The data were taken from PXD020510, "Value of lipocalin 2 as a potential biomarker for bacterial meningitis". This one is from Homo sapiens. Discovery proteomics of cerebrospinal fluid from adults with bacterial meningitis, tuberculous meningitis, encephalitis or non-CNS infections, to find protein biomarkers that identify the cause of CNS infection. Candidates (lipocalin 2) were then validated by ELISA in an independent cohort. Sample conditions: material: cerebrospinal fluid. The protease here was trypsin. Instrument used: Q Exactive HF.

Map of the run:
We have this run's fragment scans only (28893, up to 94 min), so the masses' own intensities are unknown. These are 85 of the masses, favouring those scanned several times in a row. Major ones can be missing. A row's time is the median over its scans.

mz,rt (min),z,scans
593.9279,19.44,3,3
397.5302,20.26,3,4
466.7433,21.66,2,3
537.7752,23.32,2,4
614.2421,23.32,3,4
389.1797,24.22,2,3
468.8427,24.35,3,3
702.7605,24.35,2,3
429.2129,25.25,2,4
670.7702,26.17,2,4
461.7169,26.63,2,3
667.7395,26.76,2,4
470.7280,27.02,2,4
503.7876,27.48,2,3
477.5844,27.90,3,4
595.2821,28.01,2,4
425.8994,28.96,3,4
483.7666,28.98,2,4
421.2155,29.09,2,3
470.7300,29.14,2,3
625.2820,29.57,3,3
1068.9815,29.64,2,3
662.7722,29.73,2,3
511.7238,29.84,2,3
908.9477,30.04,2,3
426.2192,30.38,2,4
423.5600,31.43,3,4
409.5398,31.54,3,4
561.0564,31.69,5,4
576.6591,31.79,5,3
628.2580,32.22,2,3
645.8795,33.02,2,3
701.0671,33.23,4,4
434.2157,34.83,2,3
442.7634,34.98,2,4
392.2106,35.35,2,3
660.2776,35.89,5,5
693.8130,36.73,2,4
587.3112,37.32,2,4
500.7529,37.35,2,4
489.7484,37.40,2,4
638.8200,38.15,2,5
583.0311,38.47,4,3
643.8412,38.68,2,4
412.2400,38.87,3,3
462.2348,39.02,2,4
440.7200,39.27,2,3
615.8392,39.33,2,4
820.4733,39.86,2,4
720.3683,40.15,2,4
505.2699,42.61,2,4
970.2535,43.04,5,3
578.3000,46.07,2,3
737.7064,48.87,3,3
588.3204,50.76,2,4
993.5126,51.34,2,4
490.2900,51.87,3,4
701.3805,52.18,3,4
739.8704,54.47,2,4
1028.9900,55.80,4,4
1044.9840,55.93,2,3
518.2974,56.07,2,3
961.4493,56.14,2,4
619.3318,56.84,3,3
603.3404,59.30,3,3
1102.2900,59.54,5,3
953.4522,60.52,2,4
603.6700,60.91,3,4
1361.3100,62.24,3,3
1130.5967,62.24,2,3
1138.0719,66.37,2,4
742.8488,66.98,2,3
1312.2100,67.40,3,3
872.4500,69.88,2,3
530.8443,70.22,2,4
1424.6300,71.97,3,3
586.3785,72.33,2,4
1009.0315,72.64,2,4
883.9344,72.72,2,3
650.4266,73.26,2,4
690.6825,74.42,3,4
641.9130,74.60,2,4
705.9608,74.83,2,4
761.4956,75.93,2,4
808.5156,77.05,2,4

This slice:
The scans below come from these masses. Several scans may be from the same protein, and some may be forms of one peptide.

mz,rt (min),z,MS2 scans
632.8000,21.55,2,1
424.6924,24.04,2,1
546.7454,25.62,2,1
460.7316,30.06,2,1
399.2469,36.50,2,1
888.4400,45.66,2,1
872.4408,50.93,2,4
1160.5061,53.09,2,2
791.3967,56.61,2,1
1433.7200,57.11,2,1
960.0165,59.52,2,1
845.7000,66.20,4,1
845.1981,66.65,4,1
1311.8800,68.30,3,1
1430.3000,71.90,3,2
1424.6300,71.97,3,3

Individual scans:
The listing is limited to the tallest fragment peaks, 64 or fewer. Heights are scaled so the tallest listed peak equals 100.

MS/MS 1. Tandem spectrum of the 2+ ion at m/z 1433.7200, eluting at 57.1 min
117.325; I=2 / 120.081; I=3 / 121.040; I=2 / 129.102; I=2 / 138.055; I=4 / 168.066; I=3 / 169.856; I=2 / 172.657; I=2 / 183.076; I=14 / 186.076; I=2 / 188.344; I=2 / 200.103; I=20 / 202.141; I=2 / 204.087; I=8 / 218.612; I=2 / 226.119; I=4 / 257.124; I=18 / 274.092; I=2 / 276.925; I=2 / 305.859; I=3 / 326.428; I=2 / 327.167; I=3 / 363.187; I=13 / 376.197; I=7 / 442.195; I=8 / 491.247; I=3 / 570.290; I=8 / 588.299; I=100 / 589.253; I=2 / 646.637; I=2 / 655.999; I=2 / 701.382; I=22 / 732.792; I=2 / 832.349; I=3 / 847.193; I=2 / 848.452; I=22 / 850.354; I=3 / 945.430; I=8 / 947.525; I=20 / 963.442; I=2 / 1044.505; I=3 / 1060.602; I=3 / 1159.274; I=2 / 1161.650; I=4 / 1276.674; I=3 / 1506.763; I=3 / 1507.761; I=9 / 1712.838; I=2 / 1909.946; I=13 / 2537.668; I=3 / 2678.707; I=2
Possible peptides: {"EKFTAFCKAQGFTEDTIVFLPQTDK isolated at M+2": 0.90}
Protein: Prostaglandin-H2 D-isomerase (PTGDS, P41222)
Assigned peaks: 120.08 immonium F | 129.10 y1-H2O | 200.10 int(AQ) | 226.12 int(PQ) | 257.12 int(AQG) | 327.17 int(PQT) | 363.19 y3 | 442.20 int(PQTD) | 491.25 y4 | 570.29 y5-H2O | 588.30 y5 | 701.38 y6 | 848.45 y7 | 947.53 y8 | 1060.60 y9 | 1161.65 y10 | 1276.67 y11 | 1506.76 y13 | 1507.76 y13 isotope | 1909.95 y17

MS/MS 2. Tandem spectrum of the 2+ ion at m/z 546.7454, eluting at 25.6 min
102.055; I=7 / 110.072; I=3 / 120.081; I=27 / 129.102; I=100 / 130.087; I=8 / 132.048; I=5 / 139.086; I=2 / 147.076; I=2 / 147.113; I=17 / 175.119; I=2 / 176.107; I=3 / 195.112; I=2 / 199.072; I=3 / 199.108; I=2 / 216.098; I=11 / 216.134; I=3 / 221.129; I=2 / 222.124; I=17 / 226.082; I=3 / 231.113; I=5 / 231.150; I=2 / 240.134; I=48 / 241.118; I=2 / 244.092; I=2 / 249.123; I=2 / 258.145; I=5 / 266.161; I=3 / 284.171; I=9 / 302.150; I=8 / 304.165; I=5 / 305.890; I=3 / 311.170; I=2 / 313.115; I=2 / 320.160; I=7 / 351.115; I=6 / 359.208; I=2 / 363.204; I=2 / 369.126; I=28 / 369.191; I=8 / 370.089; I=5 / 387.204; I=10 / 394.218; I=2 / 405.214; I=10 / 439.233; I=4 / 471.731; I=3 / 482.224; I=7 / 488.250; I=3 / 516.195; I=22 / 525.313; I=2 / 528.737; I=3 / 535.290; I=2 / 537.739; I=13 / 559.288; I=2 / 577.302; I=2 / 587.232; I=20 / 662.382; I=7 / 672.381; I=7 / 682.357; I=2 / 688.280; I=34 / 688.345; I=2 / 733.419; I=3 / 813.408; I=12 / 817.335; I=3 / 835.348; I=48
Possible peptides: {"EKFTAFC[+119.0041]K": 0.40, "something else": 0.60}
Protein: Prostaglandin-H2 D-isomerase (PTGDS, P41222), if the peptide is right
Assigned peaks: 102.06 a1 | 120.08 immonium F | 129.10 y1-H2O | 130.09 y1-NH3 | 147.11 y1 | 221.13 int(FT-CO) | 231.11 int(FT-H2O) | 240.13 b2-H2O | 241.12 b2-NH3 | 249.12 int(FT) | 258.15 b2 | 302.15 int(FTA-H2O) | 320.16 int(FTA) | 351.12 y2-H2O | 369.13 y2 | 370.09 int(FC[+119.0041]) | 387.20 b3-H2O | 405.21 b3 | 482.22 y7²⁺ | 488.25 b4-H2O | 516.20 y3 | 537.74 precursor-H2O²⁺ | 559.29 b5-H2O | 577.30 b5 | 587.23 y4 | 688.28 y5 | 817.34 y6-H2O | 835.35 y6

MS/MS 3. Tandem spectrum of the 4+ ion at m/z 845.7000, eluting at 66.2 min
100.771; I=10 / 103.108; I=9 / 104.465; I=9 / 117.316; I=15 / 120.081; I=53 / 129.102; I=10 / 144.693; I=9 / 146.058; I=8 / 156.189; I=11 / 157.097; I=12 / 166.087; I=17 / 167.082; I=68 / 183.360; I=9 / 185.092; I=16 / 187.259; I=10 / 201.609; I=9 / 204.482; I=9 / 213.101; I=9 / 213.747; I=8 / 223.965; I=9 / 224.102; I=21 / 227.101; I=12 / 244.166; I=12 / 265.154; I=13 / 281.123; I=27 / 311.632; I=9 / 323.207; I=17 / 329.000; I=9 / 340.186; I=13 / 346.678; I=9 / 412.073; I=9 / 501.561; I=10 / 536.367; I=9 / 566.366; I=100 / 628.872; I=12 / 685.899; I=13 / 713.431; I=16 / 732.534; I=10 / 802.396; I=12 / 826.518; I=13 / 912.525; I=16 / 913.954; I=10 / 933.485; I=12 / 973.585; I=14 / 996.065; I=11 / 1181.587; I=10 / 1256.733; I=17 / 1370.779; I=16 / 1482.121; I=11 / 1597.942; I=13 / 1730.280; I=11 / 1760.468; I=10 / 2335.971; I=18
Possible peptides: {"RPKPRPPTDICSCDDNLGRPSVFIFPPKPK isolated at M+2": 0.55, "something else": 0.45}
Assigned peaks: 120.08 immonium F | 129.10 y1-H2O | 244.17 y2 | 323.21 int(PKP) | 566.37 y5 | 628.87 y11²⁺ | 713.43 y6 | 802.40 b22³⁺ | 826.52 y7 | 973.59 y8 | 1256.73 y11

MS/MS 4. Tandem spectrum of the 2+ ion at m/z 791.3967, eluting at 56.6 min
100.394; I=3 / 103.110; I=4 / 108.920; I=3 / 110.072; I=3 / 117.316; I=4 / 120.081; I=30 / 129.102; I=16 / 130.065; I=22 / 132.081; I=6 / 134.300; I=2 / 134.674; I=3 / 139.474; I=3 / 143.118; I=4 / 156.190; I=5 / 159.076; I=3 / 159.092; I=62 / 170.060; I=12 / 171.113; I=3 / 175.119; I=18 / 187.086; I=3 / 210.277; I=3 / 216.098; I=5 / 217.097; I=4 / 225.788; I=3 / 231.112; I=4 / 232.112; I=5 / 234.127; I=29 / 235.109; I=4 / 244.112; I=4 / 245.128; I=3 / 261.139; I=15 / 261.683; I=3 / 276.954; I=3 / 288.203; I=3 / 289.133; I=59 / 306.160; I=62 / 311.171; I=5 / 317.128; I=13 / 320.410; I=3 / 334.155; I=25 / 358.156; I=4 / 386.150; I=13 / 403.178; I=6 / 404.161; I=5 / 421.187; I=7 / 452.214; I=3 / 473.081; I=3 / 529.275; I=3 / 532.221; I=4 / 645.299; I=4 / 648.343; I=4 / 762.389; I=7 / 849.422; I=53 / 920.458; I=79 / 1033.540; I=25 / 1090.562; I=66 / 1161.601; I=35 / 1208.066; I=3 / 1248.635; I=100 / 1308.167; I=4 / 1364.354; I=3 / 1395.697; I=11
Possible peptides: {"WFSAGLASNSSWLR": 0.99}
Protein: Prostaglandin-H2 D-isomerase (PTGDS, P41222)
Assigned peaks: 120.08 immonium F | 143.12 int(GL-CO) | 159.08 int(SA) | 159.09 immonium W | 171.11 int(GL) | 175.12 y1 | 216.10 int(SAG) | 217.10 int(FS-H2O) | 235.11 int(FS) | 288.20 y2 | 306.16 a2 | 334.16 b2 | 403.18 b3-H2O | 421.19 b3 | 648.34 y5 | 762.39 y6 | 849.42 y7 | 920.46 y8 | 1033.54 y9 | 1090.56 y10 | 1161.60 y11 | 1248.64 y12 | 1395.70 y13

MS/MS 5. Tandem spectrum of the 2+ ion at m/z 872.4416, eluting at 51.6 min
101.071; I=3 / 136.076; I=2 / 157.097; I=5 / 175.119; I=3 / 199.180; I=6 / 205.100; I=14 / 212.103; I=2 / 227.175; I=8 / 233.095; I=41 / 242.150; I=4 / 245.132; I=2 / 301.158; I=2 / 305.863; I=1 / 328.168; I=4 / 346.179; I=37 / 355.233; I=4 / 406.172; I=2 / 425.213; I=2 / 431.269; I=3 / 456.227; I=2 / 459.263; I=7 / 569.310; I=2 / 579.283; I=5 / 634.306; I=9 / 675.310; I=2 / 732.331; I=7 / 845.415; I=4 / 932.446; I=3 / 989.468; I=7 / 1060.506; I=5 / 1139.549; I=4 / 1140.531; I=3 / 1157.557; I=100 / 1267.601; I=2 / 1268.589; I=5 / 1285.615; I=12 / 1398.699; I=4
Possible peptides: {"TMLLQPAGSLGSYSYR": 0.99}
Protein: Prostaglandin-H2 D-isomerase (PTGDS, P41222)
Assigned peaks: 101.07 immonium Q | 136.08 immonium Y | 175.12 y1 | 199.18 int(LL-CO) | 205.10 a2 | 227.18 int(LL) | 233.10 b2 | 242.15 int(LQ) | 245.13 int(ML) | 328.17 b3-H2O | 346.18 b3 | 355.23 int(LLQ) | 425.21 y3 | 431.27 a4 | 459.26 b4 | 569.31 b5-H2O | 579.28 y11²⁺ | 634.31 y12-H2O²⁺ | 675.31 y5 | 732.33 y6 | 845.42 y7 | 932.45 y8 | 989.47 y9 | 1060.51 y10 | 1139.55 y11-H2O | 1140.53 y11-NH3 | 1157.56 y11 | 1267.60 y12-H2O | 1268.59 y12-NH3 | 1285.62 y12 | 1398.70 y13

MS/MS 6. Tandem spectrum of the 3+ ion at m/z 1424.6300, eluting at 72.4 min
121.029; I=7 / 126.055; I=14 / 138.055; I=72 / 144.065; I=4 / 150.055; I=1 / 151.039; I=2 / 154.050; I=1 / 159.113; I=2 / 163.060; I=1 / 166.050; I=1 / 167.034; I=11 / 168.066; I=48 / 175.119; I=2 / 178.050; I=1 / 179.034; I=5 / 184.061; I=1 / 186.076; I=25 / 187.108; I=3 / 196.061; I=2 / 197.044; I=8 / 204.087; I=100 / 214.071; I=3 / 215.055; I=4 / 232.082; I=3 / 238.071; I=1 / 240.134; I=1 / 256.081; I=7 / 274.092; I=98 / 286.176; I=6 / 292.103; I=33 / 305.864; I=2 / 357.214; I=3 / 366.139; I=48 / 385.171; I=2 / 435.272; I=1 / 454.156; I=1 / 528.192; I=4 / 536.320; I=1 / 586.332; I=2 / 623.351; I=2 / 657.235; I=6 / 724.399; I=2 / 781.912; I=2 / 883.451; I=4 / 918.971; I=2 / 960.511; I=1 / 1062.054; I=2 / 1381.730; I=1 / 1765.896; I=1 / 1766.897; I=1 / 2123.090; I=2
Possible peptides: unknown

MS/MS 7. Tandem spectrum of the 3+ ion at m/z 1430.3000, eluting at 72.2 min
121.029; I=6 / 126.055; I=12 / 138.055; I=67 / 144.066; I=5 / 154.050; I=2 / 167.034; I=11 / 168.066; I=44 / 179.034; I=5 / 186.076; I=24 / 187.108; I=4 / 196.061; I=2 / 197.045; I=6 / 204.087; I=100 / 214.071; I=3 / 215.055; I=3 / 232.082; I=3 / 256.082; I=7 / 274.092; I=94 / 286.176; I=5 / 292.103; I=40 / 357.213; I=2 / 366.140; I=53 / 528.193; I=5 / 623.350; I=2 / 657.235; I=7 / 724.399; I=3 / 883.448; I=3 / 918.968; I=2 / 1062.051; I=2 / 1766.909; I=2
Possible peptides: unassigned

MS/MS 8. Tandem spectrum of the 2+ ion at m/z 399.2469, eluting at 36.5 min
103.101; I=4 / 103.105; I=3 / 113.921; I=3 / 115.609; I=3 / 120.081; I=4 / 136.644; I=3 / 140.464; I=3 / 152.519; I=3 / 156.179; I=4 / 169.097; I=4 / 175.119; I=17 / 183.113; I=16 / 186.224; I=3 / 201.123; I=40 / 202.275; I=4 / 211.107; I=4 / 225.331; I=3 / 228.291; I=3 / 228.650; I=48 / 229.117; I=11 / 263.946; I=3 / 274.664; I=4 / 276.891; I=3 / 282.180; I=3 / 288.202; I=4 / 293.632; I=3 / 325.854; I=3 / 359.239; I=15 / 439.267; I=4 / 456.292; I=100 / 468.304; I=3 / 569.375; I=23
Possible peptides: {"EVLPAIR": 0.99}
Protein: Sulfhydryl oxidase 1 (QSOX1, O00391)
Assigned peaks: 169.10 int(PA) | 175.12 y1 | 201.12 a2 | 211.11 b2-H2O | 228.65 y4²⁺ | 229.12 b2 | 282.18 int(LPA) | 288.20 y2 | 359.24 y3 | 439.27 y4-NH3 | 456.29 y4 | 569.38 y5

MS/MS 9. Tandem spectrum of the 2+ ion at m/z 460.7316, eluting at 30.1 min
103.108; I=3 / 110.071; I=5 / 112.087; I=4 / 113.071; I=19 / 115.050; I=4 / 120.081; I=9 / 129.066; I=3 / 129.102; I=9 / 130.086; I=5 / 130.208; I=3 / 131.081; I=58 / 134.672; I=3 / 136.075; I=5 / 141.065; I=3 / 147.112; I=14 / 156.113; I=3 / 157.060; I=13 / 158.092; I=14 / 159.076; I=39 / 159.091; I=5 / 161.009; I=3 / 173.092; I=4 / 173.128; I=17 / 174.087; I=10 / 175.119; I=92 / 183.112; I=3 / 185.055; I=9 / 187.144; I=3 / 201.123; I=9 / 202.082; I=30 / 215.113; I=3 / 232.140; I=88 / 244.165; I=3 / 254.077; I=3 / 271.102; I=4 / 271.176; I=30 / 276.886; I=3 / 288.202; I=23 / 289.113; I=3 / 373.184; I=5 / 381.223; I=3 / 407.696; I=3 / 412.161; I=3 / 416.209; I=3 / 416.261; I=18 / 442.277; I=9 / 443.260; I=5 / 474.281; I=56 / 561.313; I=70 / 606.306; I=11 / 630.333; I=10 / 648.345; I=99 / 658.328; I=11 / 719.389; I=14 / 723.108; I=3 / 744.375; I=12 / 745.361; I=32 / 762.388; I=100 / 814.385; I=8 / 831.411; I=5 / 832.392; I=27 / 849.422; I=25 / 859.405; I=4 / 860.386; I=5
Relative to scan 4, the neutral mass is about 661.33 Da lighter. Recurring here: scan 4's y1, y2, y5, y6 and y7.
Possible peptides: {"ASNSSWLR": 0.99}
Protein: Prostaglandin-H2 D-isomerase (PTGDS, P41222)
Assigned peaks: 112.09 immonium R-NH3 | 131.08 a2 | 141.07 b2-H2O | 158.09 y1-NH3 | 159.08 b2 | 159.09 immonium W | 174.09 int(SN-CO) | 175.12 y1 | 202.08 int(SN) | 271.10 int(SNS-H2O) | 271.18 y2-NH3 | 288.20 y2 | 289.11 int(SNS) | 373.18 y6-NH3²⁺ | 416.21 y7-H2O²⁺ | 474.28 y3 | 561.31 y4 | 630.33 y5-H2O | 648.35 y5 | 744.38 y6-H2O | 745.36 y6-NH3 | 762.39 y6 | 831.41 y7-H2O | 832.39 y7-NH3 | 849.42 y7

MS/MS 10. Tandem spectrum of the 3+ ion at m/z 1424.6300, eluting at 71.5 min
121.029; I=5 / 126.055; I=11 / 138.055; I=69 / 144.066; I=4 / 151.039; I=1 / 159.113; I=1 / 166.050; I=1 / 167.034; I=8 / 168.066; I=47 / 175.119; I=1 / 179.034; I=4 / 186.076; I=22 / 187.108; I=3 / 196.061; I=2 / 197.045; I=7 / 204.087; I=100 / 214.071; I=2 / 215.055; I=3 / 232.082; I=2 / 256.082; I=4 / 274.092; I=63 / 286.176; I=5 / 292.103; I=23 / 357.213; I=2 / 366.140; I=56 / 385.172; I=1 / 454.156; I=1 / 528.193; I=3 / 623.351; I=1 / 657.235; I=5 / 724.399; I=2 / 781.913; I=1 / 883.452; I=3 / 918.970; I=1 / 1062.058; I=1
Possible peptides: not identified

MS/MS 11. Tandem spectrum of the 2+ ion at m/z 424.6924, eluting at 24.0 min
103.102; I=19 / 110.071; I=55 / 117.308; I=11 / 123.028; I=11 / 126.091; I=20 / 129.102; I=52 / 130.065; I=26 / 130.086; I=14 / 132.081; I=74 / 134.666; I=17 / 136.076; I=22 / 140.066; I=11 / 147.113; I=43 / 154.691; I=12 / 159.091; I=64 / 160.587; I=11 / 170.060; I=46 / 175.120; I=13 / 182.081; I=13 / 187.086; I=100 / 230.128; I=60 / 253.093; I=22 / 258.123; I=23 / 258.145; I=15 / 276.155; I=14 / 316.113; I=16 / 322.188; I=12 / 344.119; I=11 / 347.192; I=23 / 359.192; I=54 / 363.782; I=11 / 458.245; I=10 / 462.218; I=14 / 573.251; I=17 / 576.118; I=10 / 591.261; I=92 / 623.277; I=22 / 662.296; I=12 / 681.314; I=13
Possible peptides: {"AWEDAEK": 0.90}
Assigned peaks: 129.10 y1-H2O | 130.09 y1-NH3 | 147.11 y1 | 159.09 immonium W | 230.13 a2 | 258.12 b2 | 258.15 y2-H2O | 276.16 y2 | 316.11 int(EDA) | 347.19 y3 | 462.22 y4 | 573.25 y5-H2O | 591.26 y5

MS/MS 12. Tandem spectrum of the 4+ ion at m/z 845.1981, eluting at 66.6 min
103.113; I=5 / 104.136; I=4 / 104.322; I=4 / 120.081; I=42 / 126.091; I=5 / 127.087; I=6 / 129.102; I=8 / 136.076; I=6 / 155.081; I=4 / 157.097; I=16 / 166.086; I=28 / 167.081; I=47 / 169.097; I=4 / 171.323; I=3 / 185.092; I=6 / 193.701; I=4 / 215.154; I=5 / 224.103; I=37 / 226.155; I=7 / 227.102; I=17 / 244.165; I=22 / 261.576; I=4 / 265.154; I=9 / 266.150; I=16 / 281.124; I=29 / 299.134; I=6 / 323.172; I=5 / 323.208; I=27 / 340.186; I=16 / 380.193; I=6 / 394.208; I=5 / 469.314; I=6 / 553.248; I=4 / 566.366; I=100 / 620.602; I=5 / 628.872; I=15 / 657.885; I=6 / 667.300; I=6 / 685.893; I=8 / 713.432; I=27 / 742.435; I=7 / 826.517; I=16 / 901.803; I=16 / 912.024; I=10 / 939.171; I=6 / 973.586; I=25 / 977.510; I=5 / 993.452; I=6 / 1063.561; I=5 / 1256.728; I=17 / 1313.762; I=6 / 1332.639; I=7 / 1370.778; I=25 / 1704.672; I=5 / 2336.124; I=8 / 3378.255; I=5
Possible peptides: {"RPKPRPPTDICSCDDNLGRPSVFIFPPKPK": 0.60, "something else": 0.40}
Assigned peaks: 120.08 immonium F | 129.10 y1-H2O | 226.16 y2-H2O | 244.17 y2 | 323.21 int(PKP) | 469.31 y4 | 566.37 y5 | 628.87 y11²⁺ | 713.43 y6 | 826.52 y7 | 973.59 y8 | 1256.73 y11

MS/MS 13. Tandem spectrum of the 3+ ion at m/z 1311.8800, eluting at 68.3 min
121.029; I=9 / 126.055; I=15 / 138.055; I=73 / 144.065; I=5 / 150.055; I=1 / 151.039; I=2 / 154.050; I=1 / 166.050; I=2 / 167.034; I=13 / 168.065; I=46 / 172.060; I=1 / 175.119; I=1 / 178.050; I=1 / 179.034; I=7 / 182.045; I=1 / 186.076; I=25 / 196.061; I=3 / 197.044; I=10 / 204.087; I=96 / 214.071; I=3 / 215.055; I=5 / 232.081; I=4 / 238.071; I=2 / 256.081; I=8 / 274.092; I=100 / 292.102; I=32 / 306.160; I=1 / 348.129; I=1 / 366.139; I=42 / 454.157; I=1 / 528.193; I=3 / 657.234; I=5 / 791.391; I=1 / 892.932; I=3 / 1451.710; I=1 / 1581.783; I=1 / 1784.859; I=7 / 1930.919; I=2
Possible peptides: no confident match

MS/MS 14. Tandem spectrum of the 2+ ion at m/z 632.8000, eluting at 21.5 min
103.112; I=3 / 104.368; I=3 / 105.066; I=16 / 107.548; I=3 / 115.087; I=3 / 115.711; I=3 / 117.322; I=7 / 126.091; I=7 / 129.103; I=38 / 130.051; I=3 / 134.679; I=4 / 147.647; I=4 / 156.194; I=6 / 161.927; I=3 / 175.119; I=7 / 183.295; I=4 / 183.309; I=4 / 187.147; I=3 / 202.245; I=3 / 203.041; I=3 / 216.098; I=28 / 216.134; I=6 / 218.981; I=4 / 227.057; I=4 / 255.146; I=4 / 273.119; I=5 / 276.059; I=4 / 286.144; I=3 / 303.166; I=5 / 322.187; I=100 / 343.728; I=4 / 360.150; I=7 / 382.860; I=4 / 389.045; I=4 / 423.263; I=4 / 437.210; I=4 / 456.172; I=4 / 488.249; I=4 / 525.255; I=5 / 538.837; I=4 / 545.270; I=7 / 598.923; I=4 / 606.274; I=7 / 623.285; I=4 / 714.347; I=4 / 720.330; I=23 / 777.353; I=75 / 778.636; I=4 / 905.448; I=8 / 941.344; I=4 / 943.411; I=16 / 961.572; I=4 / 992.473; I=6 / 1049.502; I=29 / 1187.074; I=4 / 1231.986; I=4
Possible peptides: {"SQGSKGPGEDFR": 0.99}
Protein: Prostaglandin-H2 D-isomerase (PTGDS, P41222)
Assigned peaks: 175.12 y1 | 216.10 b2 | 216.13 int(SK) | 273.12 b3 | 322.19 y2 | 360.15 b4 | 437.21 y3 | 488.25 b5 | 525.26 y10²⁺ | 545.27 b6 | 623.29 y5 | 720.33 y6 | 777.35 y7 | 905.45 y8 | 943.41 b10 | 992.47 y9 | 1049.50 y10

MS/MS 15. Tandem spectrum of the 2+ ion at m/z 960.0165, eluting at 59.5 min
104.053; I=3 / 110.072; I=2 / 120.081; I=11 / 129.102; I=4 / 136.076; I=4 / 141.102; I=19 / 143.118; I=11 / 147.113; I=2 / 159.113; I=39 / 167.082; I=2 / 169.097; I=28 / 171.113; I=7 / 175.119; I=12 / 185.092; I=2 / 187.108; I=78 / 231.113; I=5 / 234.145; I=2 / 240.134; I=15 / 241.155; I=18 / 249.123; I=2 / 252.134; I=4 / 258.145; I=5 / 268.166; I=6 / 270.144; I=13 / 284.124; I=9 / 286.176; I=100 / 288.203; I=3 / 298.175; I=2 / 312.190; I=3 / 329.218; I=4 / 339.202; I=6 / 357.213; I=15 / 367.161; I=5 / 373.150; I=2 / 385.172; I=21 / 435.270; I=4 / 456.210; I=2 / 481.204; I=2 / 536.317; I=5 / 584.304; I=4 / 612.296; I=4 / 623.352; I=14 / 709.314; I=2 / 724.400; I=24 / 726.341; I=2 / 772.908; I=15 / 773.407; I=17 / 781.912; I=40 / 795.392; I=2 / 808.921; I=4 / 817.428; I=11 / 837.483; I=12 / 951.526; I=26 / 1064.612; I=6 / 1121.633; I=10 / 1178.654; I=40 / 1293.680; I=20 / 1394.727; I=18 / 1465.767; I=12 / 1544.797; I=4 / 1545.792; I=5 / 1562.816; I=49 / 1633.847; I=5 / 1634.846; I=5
Possible peptides: {"SVVAPATDGGLNLTSTFLR": 0.99}
Protein: Prostaglandin-H2 D-isomerase (PTGDS, P41222)
Assigned peaks: 120.08 immonium F | 143.12 int(VA-CO) | 159.11 a2 | 169.10 b2-H2O | 171.11 int(VA) | 175.12 y1 | 187.11 b2 | 231.11 int(TF-H2O) | 240.13 int(APA) | 249.12 int(TF) | 252.13 int(PAT-H2O) | 268.17 b3-H2O | 270.14 int(PAT) | 286.18 b3 | 288.20 y2 | 329.22 a4 | 339.20 b4-H2O | 357.21 b4 | 385.17 int(PATD) | 435.27 y3 | 536.32 y4 | 623.35 y5 | 724.40 y6 | 772.91 y15-H2O²⁺ | 773.41 y15-H2O²⁺ isotope | 781.91 y15²⁺ | 808.92 y16-NH3²⁺ | 817.43 y16²⁺ | 837.48 y7 | 951.53 y8 | 1064.61 y9 | 1121.63 y10 | 1178.65 y11 | 1293.68 y12 | 1394.73 y13 | 1465.77 y14 | 1544.80 y15-H2O | 1545.79 y15-NH3 | 1562.82 y15 | 1633.85 y16 | 1634.85 y16 isotope

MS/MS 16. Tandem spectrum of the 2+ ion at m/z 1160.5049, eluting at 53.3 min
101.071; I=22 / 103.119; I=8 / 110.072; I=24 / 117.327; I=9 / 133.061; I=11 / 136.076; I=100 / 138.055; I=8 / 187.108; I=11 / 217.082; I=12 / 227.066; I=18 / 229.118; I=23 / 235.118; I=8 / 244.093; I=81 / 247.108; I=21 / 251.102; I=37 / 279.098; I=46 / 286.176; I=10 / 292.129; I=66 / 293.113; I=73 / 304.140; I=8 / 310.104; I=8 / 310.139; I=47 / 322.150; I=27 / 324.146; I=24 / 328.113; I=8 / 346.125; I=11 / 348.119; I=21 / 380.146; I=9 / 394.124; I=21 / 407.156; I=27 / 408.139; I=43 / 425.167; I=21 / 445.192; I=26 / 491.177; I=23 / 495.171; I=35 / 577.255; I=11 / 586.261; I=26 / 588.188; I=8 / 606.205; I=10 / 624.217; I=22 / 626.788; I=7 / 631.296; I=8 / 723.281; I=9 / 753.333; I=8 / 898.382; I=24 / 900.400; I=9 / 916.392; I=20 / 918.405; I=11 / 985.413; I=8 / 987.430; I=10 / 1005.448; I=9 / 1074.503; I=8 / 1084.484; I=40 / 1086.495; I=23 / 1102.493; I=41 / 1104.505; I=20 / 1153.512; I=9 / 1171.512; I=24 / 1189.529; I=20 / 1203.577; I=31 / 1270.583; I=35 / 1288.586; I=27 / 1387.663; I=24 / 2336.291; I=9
Possible peptides: {"SPHWGSTYSVSVVETDYDQY": 0.90}
Protein: Prostaglandin-H2 D-isomerase (PTGDS, P41222)
Assigned peaks: 101.07 immonium Q | 110.07 immonium H | 136.08 immonium Y | 187.11 int(SV) | 217.08 int(TD) | 229.12 int(VE) | 235.12 int(PH) | 244.09 int(DQ) | 251.10 int(YS) | 279.10 int(DY) | 286.18 int(VSV) | 292.13 y2-H2O | 293.11 y2-NH3 | 304.14 b3-H2O | 310.14 y2 | 322.15 b3 | 324.15 int(HW) | 328.11 int(ETD-H2O) | 346.13 int(ETD) | 380.15 int(TDY) | 394.12 int(DYD) | 407.16 y3-H2O | 408.14 y3-NH3 | 425.17 y3 | 445.19 int(VETD) | 495.17 int(TDYD) | 586.26 b11-H2O²⁺ | 753.33 b7 | 898.38 b8-H2O | 916.39 b8 | 985.41 b9-H2O | 1074.50 a10 | 1084.48 b10-H2O | 1102.49 b10 | 1171.51 b11-H2O | 1189.53 b11 | 1270.58 b12-H2O | 1288.59 b12 | 1387.66 b13

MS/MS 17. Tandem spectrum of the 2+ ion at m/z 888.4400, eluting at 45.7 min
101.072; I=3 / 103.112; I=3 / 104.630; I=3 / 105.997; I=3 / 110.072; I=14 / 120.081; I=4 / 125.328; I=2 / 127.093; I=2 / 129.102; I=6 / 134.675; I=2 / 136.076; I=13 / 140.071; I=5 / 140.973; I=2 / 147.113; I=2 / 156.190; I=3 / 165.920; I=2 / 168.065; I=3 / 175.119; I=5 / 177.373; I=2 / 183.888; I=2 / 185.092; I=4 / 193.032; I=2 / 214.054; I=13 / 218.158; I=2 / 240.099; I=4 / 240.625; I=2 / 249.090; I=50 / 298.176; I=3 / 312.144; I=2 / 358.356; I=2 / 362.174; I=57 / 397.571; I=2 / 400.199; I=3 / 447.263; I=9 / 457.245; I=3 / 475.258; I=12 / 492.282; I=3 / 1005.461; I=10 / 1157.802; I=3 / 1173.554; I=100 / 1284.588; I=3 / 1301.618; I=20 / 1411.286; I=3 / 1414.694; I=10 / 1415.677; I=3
Possible peptides: no reliable match

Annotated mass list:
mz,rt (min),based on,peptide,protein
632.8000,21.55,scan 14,SQGSKGPGEDFR,PTGDS
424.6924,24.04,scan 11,AWEDAEK,-
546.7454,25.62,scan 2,EKFTAFC[+119.0041]K (only a guess),"PTGDS, if the peptide is right"
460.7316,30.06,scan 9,ASNSSWLR,PTGDS
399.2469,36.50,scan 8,EVLPAIR,QSOX1
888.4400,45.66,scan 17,unassigned,-
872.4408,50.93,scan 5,TMLLQPAGSLGSYSYR,PTGDS
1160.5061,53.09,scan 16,SPHWGSTYSVSVVETDYDQY,PTGDS
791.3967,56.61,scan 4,WFSAGLASNSSWLR,PTGDS
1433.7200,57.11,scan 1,EKFTAFCKAQGFTEDTIVFLPQTDK isolated at M+2,PTGDS
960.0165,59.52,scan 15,SVVAPATDGGLNLTSTFLR,PTGDS
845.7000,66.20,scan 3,RPKPRPPTDICSCDDNLGRPSVFIFPPKPK isolated at M+2 (uncertain),-
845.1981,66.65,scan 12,RPKPRPPTDICSCDDNLGRPSVFIFPPKPK (uncertain),-
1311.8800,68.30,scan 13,unassigned,-
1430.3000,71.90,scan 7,unassigned,-
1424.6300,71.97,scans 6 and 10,unassigned,-

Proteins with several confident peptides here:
- Scans 1, 4, 5, 9, 14, 15 and 16: 7 peptides of Prostaglandin-H2 D-isomerase (PTGDS, P41222). These scans cover residues 43-56, 67-85, 93-128, 133-144 and 161-185 of its 190 residues. Scan 2 may belong here too.